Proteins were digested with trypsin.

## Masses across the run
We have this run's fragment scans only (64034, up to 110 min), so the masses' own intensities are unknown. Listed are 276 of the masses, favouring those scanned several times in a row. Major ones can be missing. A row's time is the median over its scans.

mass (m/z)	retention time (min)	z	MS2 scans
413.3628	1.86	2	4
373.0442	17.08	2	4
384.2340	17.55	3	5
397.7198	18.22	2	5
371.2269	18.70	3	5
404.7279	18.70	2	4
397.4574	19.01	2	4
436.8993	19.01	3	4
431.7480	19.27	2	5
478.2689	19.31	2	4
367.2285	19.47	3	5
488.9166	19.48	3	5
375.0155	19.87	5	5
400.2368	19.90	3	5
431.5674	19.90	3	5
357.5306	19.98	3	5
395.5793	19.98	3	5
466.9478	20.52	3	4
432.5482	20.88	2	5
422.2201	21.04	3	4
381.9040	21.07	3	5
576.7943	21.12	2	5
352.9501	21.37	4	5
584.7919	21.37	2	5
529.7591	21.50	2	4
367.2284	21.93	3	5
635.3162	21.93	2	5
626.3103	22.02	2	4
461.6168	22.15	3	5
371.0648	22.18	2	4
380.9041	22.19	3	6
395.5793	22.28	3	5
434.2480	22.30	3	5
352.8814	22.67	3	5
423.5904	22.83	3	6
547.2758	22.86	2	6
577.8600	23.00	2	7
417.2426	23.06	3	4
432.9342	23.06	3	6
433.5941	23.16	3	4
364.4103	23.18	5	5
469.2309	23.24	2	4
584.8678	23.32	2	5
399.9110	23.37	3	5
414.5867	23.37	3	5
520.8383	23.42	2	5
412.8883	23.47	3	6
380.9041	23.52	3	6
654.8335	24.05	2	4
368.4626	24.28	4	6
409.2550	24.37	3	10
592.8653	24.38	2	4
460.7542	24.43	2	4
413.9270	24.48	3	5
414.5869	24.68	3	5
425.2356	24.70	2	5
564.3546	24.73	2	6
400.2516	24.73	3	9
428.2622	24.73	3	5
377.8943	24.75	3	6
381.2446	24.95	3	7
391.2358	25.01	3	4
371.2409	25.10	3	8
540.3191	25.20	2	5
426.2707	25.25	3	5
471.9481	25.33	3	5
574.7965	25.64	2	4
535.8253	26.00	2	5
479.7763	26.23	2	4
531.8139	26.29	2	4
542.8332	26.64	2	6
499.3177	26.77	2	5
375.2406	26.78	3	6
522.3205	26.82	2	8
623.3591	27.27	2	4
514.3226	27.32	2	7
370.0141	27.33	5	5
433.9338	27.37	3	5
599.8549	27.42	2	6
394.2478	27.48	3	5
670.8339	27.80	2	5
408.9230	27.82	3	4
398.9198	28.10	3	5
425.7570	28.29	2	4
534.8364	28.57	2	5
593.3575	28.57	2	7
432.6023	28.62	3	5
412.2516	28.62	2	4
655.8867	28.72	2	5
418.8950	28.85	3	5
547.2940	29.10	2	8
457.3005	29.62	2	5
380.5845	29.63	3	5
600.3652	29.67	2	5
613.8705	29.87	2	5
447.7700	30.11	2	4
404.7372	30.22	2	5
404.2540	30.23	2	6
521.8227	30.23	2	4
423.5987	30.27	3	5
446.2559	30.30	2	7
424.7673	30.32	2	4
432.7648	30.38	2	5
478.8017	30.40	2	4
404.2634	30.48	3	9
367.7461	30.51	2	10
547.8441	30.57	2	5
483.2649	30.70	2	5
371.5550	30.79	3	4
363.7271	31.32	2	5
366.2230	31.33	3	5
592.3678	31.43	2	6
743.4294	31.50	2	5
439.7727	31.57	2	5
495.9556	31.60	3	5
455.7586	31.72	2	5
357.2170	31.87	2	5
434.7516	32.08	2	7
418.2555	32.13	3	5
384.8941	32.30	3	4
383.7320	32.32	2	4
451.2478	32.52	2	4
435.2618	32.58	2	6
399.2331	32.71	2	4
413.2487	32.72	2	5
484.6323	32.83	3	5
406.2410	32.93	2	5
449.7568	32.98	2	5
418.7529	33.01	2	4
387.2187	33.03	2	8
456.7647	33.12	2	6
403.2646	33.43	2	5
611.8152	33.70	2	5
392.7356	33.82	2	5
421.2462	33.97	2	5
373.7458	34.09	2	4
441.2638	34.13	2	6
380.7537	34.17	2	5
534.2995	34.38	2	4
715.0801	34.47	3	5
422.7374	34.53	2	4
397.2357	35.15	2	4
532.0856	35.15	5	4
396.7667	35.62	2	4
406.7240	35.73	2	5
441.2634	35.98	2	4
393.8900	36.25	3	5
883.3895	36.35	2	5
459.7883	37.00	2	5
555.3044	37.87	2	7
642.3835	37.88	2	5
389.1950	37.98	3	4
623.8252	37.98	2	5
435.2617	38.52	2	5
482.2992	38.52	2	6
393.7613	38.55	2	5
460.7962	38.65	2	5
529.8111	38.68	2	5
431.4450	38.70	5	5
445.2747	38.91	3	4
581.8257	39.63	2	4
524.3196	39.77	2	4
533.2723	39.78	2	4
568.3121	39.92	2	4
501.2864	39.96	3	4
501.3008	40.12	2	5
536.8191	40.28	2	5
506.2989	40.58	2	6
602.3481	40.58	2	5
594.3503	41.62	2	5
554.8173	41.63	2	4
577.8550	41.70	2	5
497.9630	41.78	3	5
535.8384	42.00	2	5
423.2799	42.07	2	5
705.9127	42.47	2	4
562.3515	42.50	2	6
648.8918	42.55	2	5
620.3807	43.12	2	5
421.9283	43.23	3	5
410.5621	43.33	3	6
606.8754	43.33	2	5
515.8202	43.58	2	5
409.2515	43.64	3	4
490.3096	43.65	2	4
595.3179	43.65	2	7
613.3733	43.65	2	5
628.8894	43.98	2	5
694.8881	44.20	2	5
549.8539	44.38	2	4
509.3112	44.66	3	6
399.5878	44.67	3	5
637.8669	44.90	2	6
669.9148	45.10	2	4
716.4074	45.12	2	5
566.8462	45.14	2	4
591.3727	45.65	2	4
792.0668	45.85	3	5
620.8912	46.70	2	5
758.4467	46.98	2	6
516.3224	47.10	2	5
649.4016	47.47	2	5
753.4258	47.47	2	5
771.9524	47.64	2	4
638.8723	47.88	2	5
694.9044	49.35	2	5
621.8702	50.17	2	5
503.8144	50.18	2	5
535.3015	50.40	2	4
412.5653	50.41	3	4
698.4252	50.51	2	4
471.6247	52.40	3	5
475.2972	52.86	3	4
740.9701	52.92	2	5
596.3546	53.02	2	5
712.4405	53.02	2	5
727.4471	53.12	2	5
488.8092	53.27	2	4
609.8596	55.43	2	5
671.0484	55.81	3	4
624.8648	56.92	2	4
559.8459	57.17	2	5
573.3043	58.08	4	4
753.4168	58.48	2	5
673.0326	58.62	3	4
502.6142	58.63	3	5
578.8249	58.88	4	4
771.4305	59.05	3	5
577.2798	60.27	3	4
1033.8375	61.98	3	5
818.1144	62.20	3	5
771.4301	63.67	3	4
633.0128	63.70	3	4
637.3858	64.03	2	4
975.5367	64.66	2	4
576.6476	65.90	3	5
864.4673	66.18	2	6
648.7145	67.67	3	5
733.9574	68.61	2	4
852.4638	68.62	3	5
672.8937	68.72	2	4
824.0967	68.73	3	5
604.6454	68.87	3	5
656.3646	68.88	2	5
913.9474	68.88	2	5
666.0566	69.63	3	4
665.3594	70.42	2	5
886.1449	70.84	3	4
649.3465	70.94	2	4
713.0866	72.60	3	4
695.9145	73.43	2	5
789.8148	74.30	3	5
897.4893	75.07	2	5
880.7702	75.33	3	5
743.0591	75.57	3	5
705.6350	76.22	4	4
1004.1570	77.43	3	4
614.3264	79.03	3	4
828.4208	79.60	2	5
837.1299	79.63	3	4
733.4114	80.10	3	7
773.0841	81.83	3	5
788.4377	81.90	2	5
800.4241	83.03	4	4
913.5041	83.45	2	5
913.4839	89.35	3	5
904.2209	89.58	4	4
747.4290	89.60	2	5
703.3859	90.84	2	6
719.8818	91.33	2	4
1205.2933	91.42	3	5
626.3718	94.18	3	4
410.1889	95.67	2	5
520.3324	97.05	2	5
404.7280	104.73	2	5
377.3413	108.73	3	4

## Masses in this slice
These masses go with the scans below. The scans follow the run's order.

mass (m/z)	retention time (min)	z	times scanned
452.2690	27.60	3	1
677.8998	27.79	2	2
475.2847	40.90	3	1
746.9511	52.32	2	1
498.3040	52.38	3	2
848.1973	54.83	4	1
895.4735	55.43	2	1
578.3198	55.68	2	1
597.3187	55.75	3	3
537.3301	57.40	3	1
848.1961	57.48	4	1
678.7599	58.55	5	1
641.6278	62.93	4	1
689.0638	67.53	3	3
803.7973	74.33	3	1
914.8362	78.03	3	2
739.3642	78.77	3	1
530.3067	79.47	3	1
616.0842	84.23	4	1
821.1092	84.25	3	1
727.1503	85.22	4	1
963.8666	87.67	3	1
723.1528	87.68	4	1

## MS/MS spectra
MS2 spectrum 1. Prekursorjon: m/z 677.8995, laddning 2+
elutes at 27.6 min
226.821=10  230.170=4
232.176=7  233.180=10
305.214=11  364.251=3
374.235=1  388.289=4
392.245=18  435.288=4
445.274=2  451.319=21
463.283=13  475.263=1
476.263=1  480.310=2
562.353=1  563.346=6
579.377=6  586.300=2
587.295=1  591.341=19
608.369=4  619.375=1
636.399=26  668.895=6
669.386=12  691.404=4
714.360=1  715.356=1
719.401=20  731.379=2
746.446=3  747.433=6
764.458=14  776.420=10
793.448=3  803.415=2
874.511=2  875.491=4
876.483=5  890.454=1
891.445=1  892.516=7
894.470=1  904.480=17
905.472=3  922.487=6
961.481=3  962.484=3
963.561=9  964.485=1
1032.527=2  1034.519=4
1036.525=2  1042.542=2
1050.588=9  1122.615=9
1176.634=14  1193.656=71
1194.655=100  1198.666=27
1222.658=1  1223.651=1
Sequences that fit:
1. [+304.2071]-SAQQGQK[+304.2071] [almost certain, 99%]
Assigned peaks: 451.319 [y_1] | 579.377 [y_2] | 636.399 [y_3] | 764.458 [y_4] | 892.516 [y_5] | 963.561 [y_6] | 392.245 [b_1] | 463.283 [b_2] | 591.341 [b_3] | 719.401 [b_4] | 776.420 [b_5] | 904.480 [b_6] | 562.353 [y_2-NH3] | 619.375 [y_3-NH3] | 746.446 [y_4-H2O] | 747.433 [y_4-NH3] | 875.491 [y_5-NH3] | 445.274 [b_2-H2O] | 364.251 [a_1] | 435.288 [a_2] | 563.346 [a_3] | 691.404 [a_4] | 876.483 [a_6] | 668.895 [p-H2O^2+] | 669.386 [p-NH3^2+] | 305.214 [tag ion]

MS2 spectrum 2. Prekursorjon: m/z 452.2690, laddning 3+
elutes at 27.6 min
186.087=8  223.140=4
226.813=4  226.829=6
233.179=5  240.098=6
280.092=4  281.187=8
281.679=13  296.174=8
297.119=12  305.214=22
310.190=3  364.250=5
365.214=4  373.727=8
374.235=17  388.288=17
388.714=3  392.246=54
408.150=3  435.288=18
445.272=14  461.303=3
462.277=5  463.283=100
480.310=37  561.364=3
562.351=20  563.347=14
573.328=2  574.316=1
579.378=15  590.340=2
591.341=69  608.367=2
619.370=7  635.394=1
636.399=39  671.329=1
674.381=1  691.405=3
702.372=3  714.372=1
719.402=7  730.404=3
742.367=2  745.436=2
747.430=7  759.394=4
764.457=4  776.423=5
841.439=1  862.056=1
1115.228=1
The same neutral mass as scan 1, at another charge and at about the same time. Recurring here: scan 1's b_1, b_2, b_3, b_4, b_5, y_2, y_3 and y_4.
Sequences that fit:
1. [+304.2071]-SAQQGQK[+304.2071] [almost certain, 99%]
Assigned peaks: 579.378 [y_2] | 636.399 [y_3] | 764.457 [y_4] | 392.246 [b_1] | 463.283 [b_2] | 591.341 [b_3] | 719.402 [b_4] | 776.423 [b_5] | 561.364 [y_2-H2O] | 562.351 [y_2-NH3] | 281.679 [y_2-NH3^2+] | 619.370 [y_3-NH3] | 310.190 [y_3-NH3^2+] | 747.430 [y_4-NH3] | 445.272 [b_2-H2O] | 573.328 [b_3-H2O] | 574.316 [b_3-NH3] | 702.372 [b_4-NH3] | 759.394 [b_5-NH3] | 364.250 [a_1] | 435.288 [a_2] | 563.347 [a_3] | 691.405 [a_4] | 186.087 [int QG] | 305.214 [tag ion]

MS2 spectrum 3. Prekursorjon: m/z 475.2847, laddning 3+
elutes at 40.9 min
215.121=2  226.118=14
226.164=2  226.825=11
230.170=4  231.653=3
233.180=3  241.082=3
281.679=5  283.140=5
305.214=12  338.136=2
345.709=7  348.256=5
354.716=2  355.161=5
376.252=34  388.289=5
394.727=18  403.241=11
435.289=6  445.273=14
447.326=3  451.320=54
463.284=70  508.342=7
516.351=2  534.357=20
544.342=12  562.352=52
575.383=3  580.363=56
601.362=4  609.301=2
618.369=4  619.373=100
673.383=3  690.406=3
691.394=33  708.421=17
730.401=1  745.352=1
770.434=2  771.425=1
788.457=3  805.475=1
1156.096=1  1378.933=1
Sequences that fit:
1. [+304.2071]-ASVGPQEK[+304.2071] [almost certain, 99%]
Assigned peaks: 451.320 [y_1] | 226.164 [y_1^2+] | 580.363 [y_2] | 708.421 [y_3] | 354.716 [y_3^2+] | 805.475 [y_4] | 403.241 [y_4^2+] | 376.252 [b_1] | 463.284 [b_2] | 562.352 [b_3] | 619.373 [b_4] | 281.679 [y_2-H2O^2+] | 690.406 [y_3-H2O] | 691.394 [y_3-NH3] | 345.709 [y_3-H2O^2+] | 394.727 [y_4-NH3^2+] | 445.273 [b_2-H2O] | 544.342 [b_3-H2O] | 601.362 [b_4-H2O] | 348.256 [a_1] | 435.289 [a_2] | 534.357 [a_3] | 226.118 [int PQ] | 283.140 [int GPQ] | 355.161 [int PQE] | 305.214 [tag ion]

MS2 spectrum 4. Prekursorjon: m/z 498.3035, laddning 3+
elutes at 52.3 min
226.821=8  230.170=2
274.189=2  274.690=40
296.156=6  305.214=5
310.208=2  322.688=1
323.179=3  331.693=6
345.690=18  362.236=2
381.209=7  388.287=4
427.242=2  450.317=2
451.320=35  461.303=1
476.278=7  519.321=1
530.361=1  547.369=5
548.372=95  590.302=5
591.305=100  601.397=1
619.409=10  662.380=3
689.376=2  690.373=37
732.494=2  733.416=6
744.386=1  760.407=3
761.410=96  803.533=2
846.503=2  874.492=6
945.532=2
Sequences that fit:
1. [+304.2071]-GNDVALAPK[+304.2071] [almost certain, 99%]
Assigned peaks: 451.320 [y_1] | 548.372 [y_2] | 274.690 [y_2^2+] | 619.409 [y_3] | 310.208 [y_3^2+] | 732.494 [y_4] | 803.533 [y_5] | 362.236 [b_1] | 476.278 [b_2] | 591.305 [b_3] | 690.373 [b_4] | 761.410 [b_5] | 874.492 [b_6] | 945.532 [b_7] | 530.361 [y_2-H2O] | 601.397 [y_3-H2O] | 744.386 [b_5-NH3] | 662.380 [a_4] | 733.416 [a_5] | 846.503 [a_6] | 305.214 [tag ion]

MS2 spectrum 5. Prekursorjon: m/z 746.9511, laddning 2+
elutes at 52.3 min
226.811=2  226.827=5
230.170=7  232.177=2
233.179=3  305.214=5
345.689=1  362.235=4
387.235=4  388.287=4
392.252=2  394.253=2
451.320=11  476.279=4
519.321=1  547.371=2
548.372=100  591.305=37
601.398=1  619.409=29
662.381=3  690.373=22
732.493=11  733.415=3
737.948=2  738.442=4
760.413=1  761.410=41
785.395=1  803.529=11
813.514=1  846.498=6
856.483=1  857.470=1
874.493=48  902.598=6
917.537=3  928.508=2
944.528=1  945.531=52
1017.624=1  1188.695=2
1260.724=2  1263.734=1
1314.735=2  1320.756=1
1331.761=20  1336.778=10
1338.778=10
The same neutral mass as scan 4, in a different charge state and at about the same time. Shared peaks include that scan's b_5, b_6, b_7, y_1, y_2, y_3, y_4 and y_5.
Sequences that fit:
1. [+304.2071]-GNDVALAPK[+304.2071] [almost certain, 99%]
Assigned peaks: 451.320 [y_1] | 548.372 [y_2] | 619.409 [y_3] | 732.493 [y_4] | 803.529 [y_5] | 902.598 [y_6] | 1017.624 [y_7] | 362.235 [b_1] | 476.279 [b_2] | 591.305 [b_3] | 690.373 [b_4] | 761.410 [b_5] | 874.493 [b_6] | 945.531 [b_7] | 601.398 [y_3-H2O] | 856.483 [b_6-H2O] | 857.470 [b_6-NH3] | 928.508 [b_7-NH3] | 662.381 [a_4] | 733.415 [a_5] | 846.498 [a_6] | 917.537 [a_7] | 737.948 [p-H2O^2+] | 738.442 [p-NH3^2+] | 305.214 [tag ion]

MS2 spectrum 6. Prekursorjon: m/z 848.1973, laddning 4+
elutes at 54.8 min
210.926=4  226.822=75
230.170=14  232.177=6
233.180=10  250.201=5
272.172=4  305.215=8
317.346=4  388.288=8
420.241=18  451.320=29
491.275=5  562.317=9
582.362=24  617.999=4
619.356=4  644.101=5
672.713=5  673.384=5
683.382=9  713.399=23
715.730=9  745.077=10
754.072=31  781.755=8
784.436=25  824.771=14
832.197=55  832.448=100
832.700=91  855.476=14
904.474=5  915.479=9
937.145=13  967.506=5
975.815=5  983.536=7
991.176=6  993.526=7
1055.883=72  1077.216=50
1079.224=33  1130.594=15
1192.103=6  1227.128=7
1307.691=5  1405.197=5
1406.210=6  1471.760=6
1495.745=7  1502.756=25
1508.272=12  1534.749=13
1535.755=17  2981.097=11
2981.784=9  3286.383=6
Sequences that fit:
1. [+304.2071]-DAAAGK[+304.2071]NEMSK[+304.2071]EDM[+15.9949]QAAMMK[+304.2071] [highly likely, 85%]
2. [+304.2071]-DAAAGK[+304.2071]NEM[+15.9949]SK[+304.2071]EDMQAAMMK[+304.2071] [less likely, 15%]
Localization is not certain.
Assigned peaks (first sequence): 451.320 [y_1] | 582.362 [y_2] | 713.399 [y_3] | 784.436 [y_4] | 855.476 [y_5] | 983.536 [y_6] | 420.241 [b_1] | 491.275 [b_2] | 562.317 [b_3] | 683.382 [b_8^2+] | 672.713 [b_11^3+] | 715.730 [b_12^3+] | 1130.594 [b_13^2+] | 754.072 [b_13^3+] | 1406.210 [y_17-NH3^2+] | 832.197 [p-CH4SO^4+] | 305.215 [tag ion] | 832.448 [p-CH4SO^4+ isotope] | 832.700 [p-CH4SO^4+ 2nd isotope]

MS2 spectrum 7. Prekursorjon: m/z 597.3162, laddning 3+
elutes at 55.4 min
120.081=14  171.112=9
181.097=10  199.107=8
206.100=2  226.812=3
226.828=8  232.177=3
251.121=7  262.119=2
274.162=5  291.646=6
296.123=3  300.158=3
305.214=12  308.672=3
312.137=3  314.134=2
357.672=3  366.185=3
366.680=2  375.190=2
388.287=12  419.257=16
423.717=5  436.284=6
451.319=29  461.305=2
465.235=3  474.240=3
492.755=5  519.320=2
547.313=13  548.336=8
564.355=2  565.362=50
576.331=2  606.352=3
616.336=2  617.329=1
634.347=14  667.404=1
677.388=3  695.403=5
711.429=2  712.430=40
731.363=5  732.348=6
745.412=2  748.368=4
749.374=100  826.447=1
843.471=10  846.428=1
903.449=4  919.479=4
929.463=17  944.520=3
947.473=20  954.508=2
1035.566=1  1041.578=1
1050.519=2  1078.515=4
Sequences that fit:
1. [+304.2071]-NQSDPTMFNK[+304.2071] [almost certain, 99%]
Assigned peaks: 451.319 [y_1] | 565.362 [y_2] | 712.430 [y_3] | 843.471 [y_4] | 944.520 [y_5] | 1041.578 [y_6] | 419.257 [b_1] | 547.313 [b_2] | 634.347 [b_3] | 749.374 [b_4] | 846.428 [b_5] | 947.473 [b_6] | 1078.515 [b_7] | 548.336 [y_2-NH3] | 695.403 [y_3-NH3] | 826.447 [y_4-NH3] | 616.336 [b_3-H2O] | 731.363 [b_4-H2O] | 732.348 [b_4-NH3] | 929.463 [b_6-H2O] | 519.320 [a_2] | 606.352 [a_3] | 919.479 [a_6] | 1050.519 [a_7] | 171.112 [int PT-CO] | 181.097 [int PT-H2O] | 199.107 [int PT] | 262.119 [int FN] | 296.123 [int DPT-H2O] | 314.134 [int DPT] | 120.081 [F immonium] | 305.214 [tag ion]

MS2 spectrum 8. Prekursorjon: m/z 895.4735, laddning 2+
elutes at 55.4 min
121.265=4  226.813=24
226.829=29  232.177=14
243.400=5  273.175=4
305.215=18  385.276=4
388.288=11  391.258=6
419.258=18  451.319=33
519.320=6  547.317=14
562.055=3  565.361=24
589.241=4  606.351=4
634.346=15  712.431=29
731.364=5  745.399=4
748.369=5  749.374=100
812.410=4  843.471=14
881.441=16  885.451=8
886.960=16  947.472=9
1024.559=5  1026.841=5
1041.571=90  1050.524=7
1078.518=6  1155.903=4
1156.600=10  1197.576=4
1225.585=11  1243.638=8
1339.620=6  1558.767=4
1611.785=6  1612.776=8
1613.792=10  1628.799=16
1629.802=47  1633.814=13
Same neutral mass as scan 7, in a different charge state and at about the same time. The peaks in common include scan 7's b_4, b_6, b_7, y_1, y_2, y_3, y_4 and y_6.
Sequences that fit:
1. [+304.2071]-NQSDPTMFNK[+304.2071] [almost certain, 99%]
Assigned peaks: 451.319 [y_1] | 565.361 [y_2] | 712.431 [y_3] | 843.471 [y_4] | 1041.571 [y_6] | 1156.600 [y_7] | 1243.638 [y_8] | 419.258 [b_1] | 547.317 [b_2] | 634.346 [b_3] | 749.374 [b_4] | 947.472 [b_6] | 1078.518 [b_7] | 1225.585 [b_8] | 1339.620 [b_9] | 1024.559 [y_6-NH3] | 731.364 [b_4-H2O] | 391.258 [a_1] | 519.320 [a_2] | 606.351 [a_3] | 1050.524 [a_7] | 886.960 [p-NH3^2+] | 305.215 [tag ion]

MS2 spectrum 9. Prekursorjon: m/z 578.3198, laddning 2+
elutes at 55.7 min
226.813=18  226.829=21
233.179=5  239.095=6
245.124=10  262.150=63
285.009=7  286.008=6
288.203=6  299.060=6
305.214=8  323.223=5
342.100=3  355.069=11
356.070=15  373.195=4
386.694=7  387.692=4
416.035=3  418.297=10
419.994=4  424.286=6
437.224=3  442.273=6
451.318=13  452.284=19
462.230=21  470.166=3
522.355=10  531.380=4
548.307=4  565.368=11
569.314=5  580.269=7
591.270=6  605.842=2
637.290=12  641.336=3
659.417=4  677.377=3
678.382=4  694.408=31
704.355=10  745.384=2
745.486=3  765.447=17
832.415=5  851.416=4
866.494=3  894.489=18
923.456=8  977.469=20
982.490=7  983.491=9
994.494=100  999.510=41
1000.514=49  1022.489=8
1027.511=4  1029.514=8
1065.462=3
Sequences that fit:
1. [+304.2071]-FLEAESR [highly likely, 95%]
Assigned peaks: 262.150 [y_2] | 462.230 [y_4] | 591.270 [y_5] | 704.355 [y_6] | 452.284 [b_1] | 565.368 [b_2] | 694.408 [b_3] | 765.447 [b_4] | 894.489 [b_5] | 245.124 [y_2-NH3] | 424.286 [a_1] | 866.494 [a_5] | 569.314 [p-H2O^2+] | 305.214 [tag ion]

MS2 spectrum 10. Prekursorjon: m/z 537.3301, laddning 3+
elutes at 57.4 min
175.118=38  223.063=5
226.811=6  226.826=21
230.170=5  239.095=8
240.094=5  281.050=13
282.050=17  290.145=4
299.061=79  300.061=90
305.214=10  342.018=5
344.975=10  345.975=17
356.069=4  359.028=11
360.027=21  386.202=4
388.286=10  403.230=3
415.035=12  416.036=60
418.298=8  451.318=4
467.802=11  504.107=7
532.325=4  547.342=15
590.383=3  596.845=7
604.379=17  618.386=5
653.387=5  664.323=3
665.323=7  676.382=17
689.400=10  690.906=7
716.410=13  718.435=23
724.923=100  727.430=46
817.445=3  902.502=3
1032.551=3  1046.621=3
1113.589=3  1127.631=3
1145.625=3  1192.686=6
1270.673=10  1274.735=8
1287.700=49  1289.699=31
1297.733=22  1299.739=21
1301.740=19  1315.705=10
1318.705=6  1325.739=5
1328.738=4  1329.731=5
Sequences that fit:
1. [+304.2071]-LEEVK[+304.2071]LDR [almost certain, 99%]
Assigned peaks: 175.118 [y_1] | 290.145 [y_2] | 403.230 [y_3] | 467.802 [y_5^2+] | 532.325 [y_6^2+] | 1192.686 [y_7] | 596.845 [y_7^2+] | 418.298 [b_1] | 547.342 [b_2] | 676.382 [b_3] | 604.379 [b_5^2+] | 718.435 [b_7^2+] | 386.202 [y_3-NH3] | 1046.621 [y_6-NH3] | 305.214 [tag ion]

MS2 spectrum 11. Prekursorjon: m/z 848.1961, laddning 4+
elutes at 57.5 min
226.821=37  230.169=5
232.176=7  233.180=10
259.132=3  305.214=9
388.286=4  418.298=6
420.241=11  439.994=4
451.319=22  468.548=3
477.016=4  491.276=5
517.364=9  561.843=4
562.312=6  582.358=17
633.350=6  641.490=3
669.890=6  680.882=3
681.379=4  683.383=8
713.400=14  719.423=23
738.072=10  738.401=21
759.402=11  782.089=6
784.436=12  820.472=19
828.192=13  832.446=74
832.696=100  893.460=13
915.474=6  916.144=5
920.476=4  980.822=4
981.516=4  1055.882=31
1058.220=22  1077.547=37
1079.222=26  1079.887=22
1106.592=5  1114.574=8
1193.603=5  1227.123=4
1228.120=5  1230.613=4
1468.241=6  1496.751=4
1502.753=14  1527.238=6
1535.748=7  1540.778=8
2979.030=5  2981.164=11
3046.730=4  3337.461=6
Same precursor as scan 6, but 3 min later. A modification may sit on another residue here, which would move the fragments between the two sites. Shared peaks include that scan's b_1, b_2, b_3, b_8^2+, y_1, y_2, y_3 and y_4.
Sequences that fit:
1. [+304.2071]-DAAAGK[+304.2071]NEM[+15.9949]SK[+304.2071]EDMQAAMMK[+304.2071] [highly likely, 85%]
2. [+304.2071]-DAAAGK[+304.2071]NEMSK[+304.2071]EDM[+15.9949]QAAMMK[+304.2071] [less likely, 10%]
Localization is not certain.
Assigned peaks (first sequence): 451.319 [y_1] | 582.358 [y_2] | 713.400 [y_3] | 784.436 [y_4] | 1114.574 [y_7] | 420.241 [b_1] | 491.276 [b_2] | 562.312 [b_3] | 633.350 [b_4] | 561.843 [b_6^2+] | 683.383 [b_8^2+] | 759.402 [b_13^3+] | 305.214 [tag ion]

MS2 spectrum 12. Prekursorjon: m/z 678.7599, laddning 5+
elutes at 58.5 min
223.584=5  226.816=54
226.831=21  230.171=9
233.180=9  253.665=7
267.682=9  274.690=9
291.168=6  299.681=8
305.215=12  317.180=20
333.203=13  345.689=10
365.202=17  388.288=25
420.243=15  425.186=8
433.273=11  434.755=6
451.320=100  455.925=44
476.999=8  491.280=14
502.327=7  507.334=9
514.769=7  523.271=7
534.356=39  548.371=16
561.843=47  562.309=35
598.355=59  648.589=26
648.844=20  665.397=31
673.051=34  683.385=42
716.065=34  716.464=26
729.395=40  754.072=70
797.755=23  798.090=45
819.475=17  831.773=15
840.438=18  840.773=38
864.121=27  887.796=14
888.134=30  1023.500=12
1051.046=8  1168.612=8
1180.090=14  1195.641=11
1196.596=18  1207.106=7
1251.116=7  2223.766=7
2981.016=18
The same neutral mass as scan 6, at another charge, but 4 min later. A modification may sit on another residue here, which would move the fragments between the two sites. Shared peaks include that scan's b_1, b_2, b_3, b_8^2+, b_13^3+ and y_1.
Sequences that fit:
1. [+304.2071]-DAAAGK[+304.2071]NEMSK[+304.2071]EDMQAAMM[+15.9949]K[+304.2071] [almost certain, 99%]
Assigned peaks: 451.320 [y_1] | 598.355 [y_2] | 299.681 [y_2^2+] | 729.395 [y_3] | 365.202 [y_3^2+] | 420.243 [b_1] | 491.280 [b_2] | 562.309 [b_3] | 561.843 [b_6^2+] | 683.385 [b_8^2+] | 754.072 [b_13^3+] | 797.755 [b_14^3+] | 840.438 [b_15^3+] | 864.121 [b_16^3+] | 887.796 [b_17^3+] | 534.356 [y_2-CH4SO] | 267.682 [y_2-CH4SO^2+] | 291.168 [y_2-NH3^2+] | 665.397 [y_3-CH4SO] | 333.203 [y_3-CH4SO^2+] | 305.215 [tag ion] | 798.090 [b_14^3+ isotope] | 840.773 [b_15^3+ isotope] | 888.134 [b_17^3+ isotope]

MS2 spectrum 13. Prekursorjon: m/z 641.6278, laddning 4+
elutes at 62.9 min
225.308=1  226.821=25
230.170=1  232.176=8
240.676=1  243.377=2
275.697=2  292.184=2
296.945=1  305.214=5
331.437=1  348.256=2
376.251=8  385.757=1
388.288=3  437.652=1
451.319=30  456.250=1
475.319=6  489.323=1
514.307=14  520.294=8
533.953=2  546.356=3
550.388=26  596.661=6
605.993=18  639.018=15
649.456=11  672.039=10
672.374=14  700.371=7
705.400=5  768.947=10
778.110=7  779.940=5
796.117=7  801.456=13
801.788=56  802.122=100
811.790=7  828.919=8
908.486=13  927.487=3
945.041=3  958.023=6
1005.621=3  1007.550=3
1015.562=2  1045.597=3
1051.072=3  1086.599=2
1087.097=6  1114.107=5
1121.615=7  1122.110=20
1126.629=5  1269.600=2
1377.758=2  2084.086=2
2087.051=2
Sequences that fit:
1. [+304.2071]-AVAEGASK[+304.2071]VDGAEVVVK[+304.2071], carrying a sodium ion in place of a proton (+21.982 Da) at an undetermined site [highly likely, 90%]
Assigned peaks: 451.319 [y_1] | 550.388 [y_2] | 275.697 [y_2^2+] | 649.456 [y_3] | 514.307 [y_7^2+] | 376.251 [b_1] | 475.319 [b_2] | 546.356 [b_3] | 768.947 [b_10^2+] | 908.486 [b_13^2+] | 958.023 [b_14^2+] | 1007.550 [b_15^2+] | 348.256 [a_1] | 305.214 [tag ion]

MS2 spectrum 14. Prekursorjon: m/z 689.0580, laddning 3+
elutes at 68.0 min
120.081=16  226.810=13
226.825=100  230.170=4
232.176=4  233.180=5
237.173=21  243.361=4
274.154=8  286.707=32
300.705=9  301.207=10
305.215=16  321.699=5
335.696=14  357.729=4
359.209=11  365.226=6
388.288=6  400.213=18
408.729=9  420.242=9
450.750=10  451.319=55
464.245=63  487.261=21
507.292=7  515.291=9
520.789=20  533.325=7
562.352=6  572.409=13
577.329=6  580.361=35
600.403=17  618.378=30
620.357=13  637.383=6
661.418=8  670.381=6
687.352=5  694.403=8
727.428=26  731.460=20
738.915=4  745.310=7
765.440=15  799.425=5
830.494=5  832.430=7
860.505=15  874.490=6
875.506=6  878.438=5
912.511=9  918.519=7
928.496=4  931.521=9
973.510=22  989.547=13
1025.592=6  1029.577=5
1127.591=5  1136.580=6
Sequences that fit:
1. [+304.2071]-DLHEQLLFANEK[+304.2071] [almost certain, 99%]
Assigned peaks: 451.319 [y_1] | 580.361 [y_2] | 694.403 [y_3] | 765.440 [y_4] | 912.511 [y_5] | 1025.592 [y_6] | 420.242 [b_1] | 533.325 [b_2] | 670.381 [b_3] | 335.696 [b_3^2+] | 799.425 [b_4] | 400.213 [b_4^2+] | 464.245 [b_5^2+] | 520.789 [b_6^2+] | 577.329 [b_7^2+] | 562.352 [y_2-H2O] | 120.081 [F immonium] | 305.215 [tag ion]

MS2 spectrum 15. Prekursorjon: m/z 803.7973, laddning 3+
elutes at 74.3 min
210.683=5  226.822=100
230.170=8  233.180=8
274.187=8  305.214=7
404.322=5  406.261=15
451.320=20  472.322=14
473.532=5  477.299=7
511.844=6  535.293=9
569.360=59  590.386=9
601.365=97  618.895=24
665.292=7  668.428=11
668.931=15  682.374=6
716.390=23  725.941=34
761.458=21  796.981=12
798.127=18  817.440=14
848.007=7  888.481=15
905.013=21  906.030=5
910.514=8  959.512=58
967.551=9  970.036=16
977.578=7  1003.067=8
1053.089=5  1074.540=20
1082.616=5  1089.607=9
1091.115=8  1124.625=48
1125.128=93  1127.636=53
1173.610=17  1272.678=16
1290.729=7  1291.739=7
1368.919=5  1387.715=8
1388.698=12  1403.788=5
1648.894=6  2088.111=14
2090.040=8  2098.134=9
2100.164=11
Sequences that fit:
1. [+304.2071]-TALK[+304.2071]DVVDAATN[+0.9840]EVVVR [almost certain, 99%]
Assigned peaks: 274.187 [y_2] | 472.322 [y_4] | 601.365 [y_5] | 716.390 [y_6] | 817.440 [y_7] | 888.481 [y_8] | 959.512 [y_9] | 1074.540 [y_10] | 1173.610 [y_11] | 1272.678 [y_12] | 1387.715 [y_13] | 910.514 [y_14^2+] | 406.261 [b_1] | 477.299 [b_2] | 590.386 [b_3] | 511.844 [b_4^2+] | 569.360 [b_5^2+] | 618.895 [b_6^2+] | 668.428 [b_7^2+] | 725.941 [b_8^2+] | 761.458 [b_9^2+] | 796.981 [b_10^2+] | 905.013 [b_12^2+] | 798.127 [p-NH3^3+] | 305.214 [tag ion] | 668.931 [b_7^2+ isotope]

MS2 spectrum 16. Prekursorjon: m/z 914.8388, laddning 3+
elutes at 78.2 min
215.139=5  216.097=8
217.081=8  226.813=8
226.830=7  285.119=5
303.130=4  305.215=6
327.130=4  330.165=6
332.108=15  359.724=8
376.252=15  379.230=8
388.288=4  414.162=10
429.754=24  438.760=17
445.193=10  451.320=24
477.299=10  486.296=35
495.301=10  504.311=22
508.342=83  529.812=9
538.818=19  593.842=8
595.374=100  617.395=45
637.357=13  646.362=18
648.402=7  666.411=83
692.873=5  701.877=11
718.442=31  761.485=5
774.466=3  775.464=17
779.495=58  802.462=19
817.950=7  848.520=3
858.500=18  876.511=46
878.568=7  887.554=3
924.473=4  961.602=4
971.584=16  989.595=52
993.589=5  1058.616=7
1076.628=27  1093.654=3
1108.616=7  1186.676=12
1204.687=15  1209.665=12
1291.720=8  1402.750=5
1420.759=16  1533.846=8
Sequences that fit:
1. [+304.2071]-AQITGTLSQSEITDDVLASGK[+304.2071] [almost certain, 99%]
Assigned peaks: 451.320 [y_1] | 508.342 [y_2] | 595.374 [y_3] | 666.411 [y_4] | 779.495 [y_5] | 878.568 [y_6] | 993.589 [y_7] | 1108.616 [y_8] | 1209.665 [y_9] | 376.252 [b_1] | 504.311 [b_2] | 617.395 [b_3] | 718.442 [b_4] | 775.464 [b_5] | 876.511 [b_6] | 989.595 [b_7] | 1076.628 [b_8] | 1204.687 [b_9] | 1291.720 [b_10] | 1420.759 [b_11] | 1533.846 [b_12] | 648.402 [y_4-H2O] | 761.485 [y_5-H2O] | 486.296 [b_2-H2O] | 858.500 [b_6-H2O] | 971.584 [b_7-H2O] | 1058.616 [b_8-H2O] | 1186.676 [b_9-H2O] | 1402.750 [b_11-H2O] | 848.520 [a_6] | 961.602 [a_7] | 215.139 [int IT] | 216.097 [int SQ] | 217.081 [int SE] | 285.119 [int SQS-H2O] | 303.130 [int SQS] | 330.165 [int SEI] | 332.108 [int TDD] | 445.193 [int ITDD] | 305.215 [tag ion]

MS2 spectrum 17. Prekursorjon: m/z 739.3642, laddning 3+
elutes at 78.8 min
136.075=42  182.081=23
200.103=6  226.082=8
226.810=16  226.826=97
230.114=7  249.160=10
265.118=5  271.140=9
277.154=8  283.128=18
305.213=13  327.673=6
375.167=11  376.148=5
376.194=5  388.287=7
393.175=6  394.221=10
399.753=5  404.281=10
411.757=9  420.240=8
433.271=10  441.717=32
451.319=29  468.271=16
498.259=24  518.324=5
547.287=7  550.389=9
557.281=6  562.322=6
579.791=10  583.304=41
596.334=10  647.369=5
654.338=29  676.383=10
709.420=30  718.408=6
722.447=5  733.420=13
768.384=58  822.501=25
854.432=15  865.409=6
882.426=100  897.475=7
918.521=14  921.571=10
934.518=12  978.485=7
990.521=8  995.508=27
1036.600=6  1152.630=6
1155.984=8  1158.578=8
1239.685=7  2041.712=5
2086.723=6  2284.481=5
Sequences that fit:
1. [+304.2071]-YDANNIYLAAQYTQTY [almost certain, 99%]
Assigned peaks: 182.081 [y_1] | 283.128 [y_2] | 468.271 [b_1] | 583.304 [b_2] | 654.338 [b_3] | 768.384 [b_4] | 882.426 [b_5] | 995.508 [b_6] | 1158.578 [b_7] | 265.118 [y_2-H2O] | 393.175 [y_3-H2O] | 865.409 [b_5-NH3] | 978.485 [b_6-NH3] | 854.432 [a_5] | 271.140 [int AAQ] | 136.075 [Y immonium] | 305.213 [tag ion]

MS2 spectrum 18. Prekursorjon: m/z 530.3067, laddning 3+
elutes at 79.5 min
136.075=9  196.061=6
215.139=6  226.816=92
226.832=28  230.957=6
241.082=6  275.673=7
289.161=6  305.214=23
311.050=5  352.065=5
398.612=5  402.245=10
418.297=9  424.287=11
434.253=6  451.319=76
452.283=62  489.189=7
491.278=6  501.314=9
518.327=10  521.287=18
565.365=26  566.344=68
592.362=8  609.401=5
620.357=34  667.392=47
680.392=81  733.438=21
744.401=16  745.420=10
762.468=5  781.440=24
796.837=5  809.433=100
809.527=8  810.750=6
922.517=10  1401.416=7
Sequences that fit:
1. [+304.2071]-FIDELTDK[+304.2071] [almost certain, 98%]
Assigned peaks: 451.319 [y_1] | 566.344 [y_2] | 667.392 [y_3] | 452.283 [b_1] | 565.365 [b_2] | 680.392 [b_3] | 809.433 [b_4] | 922.517 [b_5] | 762.468 [y_4-H2O] | 424.287 [a_1] | 781.440 [a_4] | 215.139 [int LT] | 305.214 [tag ion]

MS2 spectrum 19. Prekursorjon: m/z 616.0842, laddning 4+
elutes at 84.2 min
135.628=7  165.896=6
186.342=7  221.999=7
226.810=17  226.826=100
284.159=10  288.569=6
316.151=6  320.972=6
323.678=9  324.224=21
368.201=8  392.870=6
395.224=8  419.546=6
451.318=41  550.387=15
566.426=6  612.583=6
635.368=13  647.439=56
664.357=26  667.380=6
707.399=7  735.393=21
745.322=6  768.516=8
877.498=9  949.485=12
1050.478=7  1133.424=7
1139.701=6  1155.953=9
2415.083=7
Sequences that fit:
1. [+304.2071]-SGTNAVDYEELMSLPVK[+304.2071] [highly likely, 90%]
Assigned peaks: 451.318 [y_1] | 550.387 [y_2] | 647.439 [y_3] | 324.224 [y_3^2+] | 664.357 [b_4] | 735.393 [b_5] | 949.485 [b_7] | 707.399 [a_5]

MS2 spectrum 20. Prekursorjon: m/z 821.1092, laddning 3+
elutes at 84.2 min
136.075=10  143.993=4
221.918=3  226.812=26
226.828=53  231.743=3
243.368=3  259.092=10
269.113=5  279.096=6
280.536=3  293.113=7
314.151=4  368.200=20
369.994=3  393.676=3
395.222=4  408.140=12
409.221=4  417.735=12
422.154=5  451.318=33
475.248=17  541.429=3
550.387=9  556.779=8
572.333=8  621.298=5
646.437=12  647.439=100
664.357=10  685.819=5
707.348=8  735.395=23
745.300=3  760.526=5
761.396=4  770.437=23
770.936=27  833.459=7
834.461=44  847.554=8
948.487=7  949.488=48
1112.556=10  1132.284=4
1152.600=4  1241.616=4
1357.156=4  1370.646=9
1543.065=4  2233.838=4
Same neutral mass as scan 19, in a different charge state and at about the same time. Shared peaks include that scan's b_4, b_5, b_7, y_1, y_2 and y_3.
Sequences that fit:
1. [+304.2071]-SGTNAVDYEELMSLPVK[+304.2071] [almost certain, 99%]
Assigned peaks: 451.318 [y_1] | 550.387 [y_2] | 647.439 [y_3] | 760.526 [y_4] | 847.554 [y_5] | 664.357 [b_4] | 735.395 [b_5] | 834.461 [b_6] | 949.488 [b_7] | 1112.556 [b_8] | 1370.646 [b_10] | 259.092 [int EE] | 279.096 [int DY] | 293.113 [int YE] | 408.140 [int DYE] | 422.154 [int YEE] | 136.075 [Y immonium]

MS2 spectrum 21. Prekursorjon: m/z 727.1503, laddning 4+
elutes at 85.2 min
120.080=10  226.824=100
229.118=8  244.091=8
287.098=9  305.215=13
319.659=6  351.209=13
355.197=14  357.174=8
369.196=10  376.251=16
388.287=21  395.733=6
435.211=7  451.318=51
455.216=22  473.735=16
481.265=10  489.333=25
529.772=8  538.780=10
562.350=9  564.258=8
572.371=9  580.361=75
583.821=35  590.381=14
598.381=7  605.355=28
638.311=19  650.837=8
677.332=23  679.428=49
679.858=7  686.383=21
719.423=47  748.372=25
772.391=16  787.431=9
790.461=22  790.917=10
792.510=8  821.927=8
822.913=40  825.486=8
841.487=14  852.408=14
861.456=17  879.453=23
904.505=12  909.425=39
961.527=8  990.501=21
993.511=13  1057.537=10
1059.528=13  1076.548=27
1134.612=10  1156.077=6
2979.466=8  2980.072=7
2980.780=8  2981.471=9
Sequences that fit:
1. [+304.2071]-AM[+15.9949]DVDGMGDK[+304.2071]IIDQLVEK[+304.2071] [almost certain, 99%]
Assigned peaks: 451.318 [y_1] | 580.361 [y_2] | 679.428 [y_3] | 792.510 [y_4] | 376.251 [b_1] | 638.311 [b_3] | 852.408 [b_5] | 909.425 [b_6] | 822.913 [b_10^2+] | 879.453 [b_11^2+] | 993.511 [b_13^2+] | 1057.537 [b_14^2+] | 562.350 [y_2-H2O] | 357.174 [int IDQ] | 605.355 [int GDK[+304.2071]] | 305.215 [tag ion]

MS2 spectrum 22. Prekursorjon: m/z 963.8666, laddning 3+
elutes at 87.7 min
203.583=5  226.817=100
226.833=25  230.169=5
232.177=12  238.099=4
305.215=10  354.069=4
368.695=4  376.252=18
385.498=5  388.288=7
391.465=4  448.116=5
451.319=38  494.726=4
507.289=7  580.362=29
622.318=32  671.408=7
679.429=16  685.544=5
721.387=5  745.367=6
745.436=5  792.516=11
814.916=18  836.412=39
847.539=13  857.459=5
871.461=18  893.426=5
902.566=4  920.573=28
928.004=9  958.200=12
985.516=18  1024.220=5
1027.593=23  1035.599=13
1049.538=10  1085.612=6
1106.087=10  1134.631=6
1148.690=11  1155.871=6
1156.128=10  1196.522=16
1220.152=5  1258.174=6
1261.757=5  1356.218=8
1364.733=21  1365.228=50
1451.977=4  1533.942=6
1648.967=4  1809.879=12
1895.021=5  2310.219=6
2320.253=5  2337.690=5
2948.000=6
Relative to scan 21, this peptide measures about 15.99 Da lighter. The peaks in common include scan 21's b_1, y_1, y_2, y_3 and y_4. Shifted by that mass, divided by the ion's charge: scan 21's b_3 to 622.318, b_5 to 836.412, b_6 to 893.426, b_10^2+ to 814.916, b_11^2+ to 871.461.
Sequences that fit:
1. [+304.2071]-AMDVDGMGDK[+304.2071]IIDQLVEK[+304.2071] [almost certain, 99%]
Assigned peaks: 451.319 [y_1] | 580.362 [y_2] | 679.429 [y_3] | 792.516 [y_4] | 920.573 [y_5] | 1035.599 [y_6] | 1148.690 [y_7] | 1261.757 [y_8] | 847.539 [y_9^2+] | 1027.593 [y_13^2+] | 1134.631 [y_15^2+] | 376.252 [b_1] | 507.289 [b_2] | 622.318 [b_3] | 721.387 [b_4] | 836.412 [b_5] | 893.426 [b_6] | 1196.522 [b_9] | 814.916 [b_10^2+] | 871.461 [b_11^2+] | 928.004 [b_12^2+] | 985.516 [b_13^2+] | 1049.538 [b_14^2+] | 1106.087 [b_15^2+] | 2310.219 [b_16] | 1220.152 [b_17^2+] | 902.566 [y_5-H2O] | 958.200 [p-NH3^3+] | 305.215 [tag ion]

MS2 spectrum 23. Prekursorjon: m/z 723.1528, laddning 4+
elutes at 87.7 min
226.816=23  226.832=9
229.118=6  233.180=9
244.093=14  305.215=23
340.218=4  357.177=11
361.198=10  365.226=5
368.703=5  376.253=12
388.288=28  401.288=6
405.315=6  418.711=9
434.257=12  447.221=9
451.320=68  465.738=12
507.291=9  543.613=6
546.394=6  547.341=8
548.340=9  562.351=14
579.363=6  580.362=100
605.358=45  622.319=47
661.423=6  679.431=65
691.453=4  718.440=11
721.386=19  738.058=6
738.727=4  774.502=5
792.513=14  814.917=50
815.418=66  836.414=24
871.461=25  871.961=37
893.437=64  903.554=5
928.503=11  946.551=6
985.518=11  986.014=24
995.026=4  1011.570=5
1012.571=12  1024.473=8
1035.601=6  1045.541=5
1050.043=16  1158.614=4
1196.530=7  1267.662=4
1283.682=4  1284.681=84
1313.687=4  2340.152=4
The same neutral mass as scan 22, in a different charge state and at about the same time. Recurring here: scan 22's b_10^2+, b_11^2+, b_13^2+, y_1, y_2, y_3, y_4 and y_6.
Sequences that fit:
1. [+304.2071]-AMDVDGMGDK[+304.2071]IIDQLVEK[+304.2071] [almost certain, 99%]
Assigned peaks: 451.320 [y_1] | 580.362 [y_2] | 679.431 [y_3] | 340.218 [y_3^2+] | 792.513 [y_4] | 1035.601 [y_6] | 376.253 [b_1] | 507.291 [b_2] | 622.319 [b_3] | 721.386 [b_4] | 836.414 [b_5] | 893.437 [b_6] | 1024.473 [b_7] | 1196.530 [b_9] | 814.917 [b_10^2+] | 871.461 [b_11^2+] | 985.518 [b_13^2+] | 562.351 [y_2-H2O] | 661.423 [y_3-H2O] | 774.502 [y_4-H2O] | 903.554 [y_5-NH3] | 229.118 [int ID] | 244.093 [int DQ] | 357.177 [int IDQ] | 546.394 [int K[+304.2071]I] | 548.340 [int DK[+304.2071]] | 605.358 [int GDK[+304.2071]] | 718.440 [int GDK[+304.2071]I] | 305.215 [tag ion] | 815.418 [b_10^2+ isotope] | 871.961 [b_11^2+ isotope] | 986.014 [b_13^2+ isotope]

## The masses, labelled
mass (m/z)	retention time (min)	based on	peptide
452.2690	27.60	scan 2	[+304.2071]-SAQQGQK[+304.2071]
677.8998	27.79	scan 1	[+304.2071]-SAQQGQK[+304.2071]
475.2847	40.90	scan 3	[+304.2071]-ASVGPQEK[+304.2071]
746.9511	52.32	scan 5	[+304.2071]-GNDVALAPK[+304.2071]
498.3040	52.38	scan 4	[+304.2071]-GNDVALAPK[+304.2071]
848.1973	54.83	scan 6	[+304.2071]-DAAAGK[+304.2071]NEMSK[+304.2071]EDM[+15.9949]QAAMMK[+304.2071] (site uncertain)
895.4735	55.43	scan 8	[+304.2071]-NQSDPTMFNK[+304.2071]
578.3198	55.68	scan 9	[+304.2071]-FLEAESR
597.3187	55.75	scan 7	[+304.2071]-NQSDPTMFNK[+304.2071]
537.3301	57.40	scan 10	[+304.2071]-LEEVK[+304.2071]LDR
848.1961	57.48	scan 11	[+304.2071]-DAAAGK[+304.2071]NEM[+15.9949]SK[+304.2071]EDMQAAMMK[+304.2071] (site uncertain)
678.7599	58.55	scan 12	[+304.2071]-DAAAGK[+304.2071]NEMSK[+304.2071]EDMQAAMM[+15.9949]K[+304.2071]
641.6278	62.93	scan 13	[+304.2071]-AVAEGASK[+304.2071]VDGAEVVVK[+304.2071] with a sodium ion in place of a proton (+21.982 Da) (unlocalised)
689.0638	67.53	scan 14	[+304.2071]-DLHEQLLFANEK[+304.2071]
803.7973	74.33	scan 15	[+304.2071]-TALK[+304.2071]DVVDAATN[+0.9840]EVVVR
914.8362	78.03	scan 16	[+304.2071]-AQITGTLSQSEITDDVLASGK[+304.2071]
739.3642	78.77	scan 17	[+304.2071]-YDANNIYLAAQYTQTY
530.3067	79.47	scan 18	[+304.2071]-FIDELTDK[+304.2071]
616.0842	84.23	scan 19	[+304.2071]-SGTNAVDYEELMSLPVK[+304.2071]
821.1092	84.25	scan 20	[+304.2071]-SGTNAVDYEELMSLPVK[+304.2071]
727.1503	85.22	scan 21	[+304.2071]-AM[+15.9949]DVDGMGDK[+304.2071]IIDQLVEK[+304.2071]
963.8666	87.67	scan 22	[+304.2071]-AMDVDGMGDK[+304.2071]IIDQLVEK[+304.2071]
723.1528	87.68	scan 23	[+304.2071]-AMDVDGMGDK[+304.2071]IIDQLVEK[+304.2071]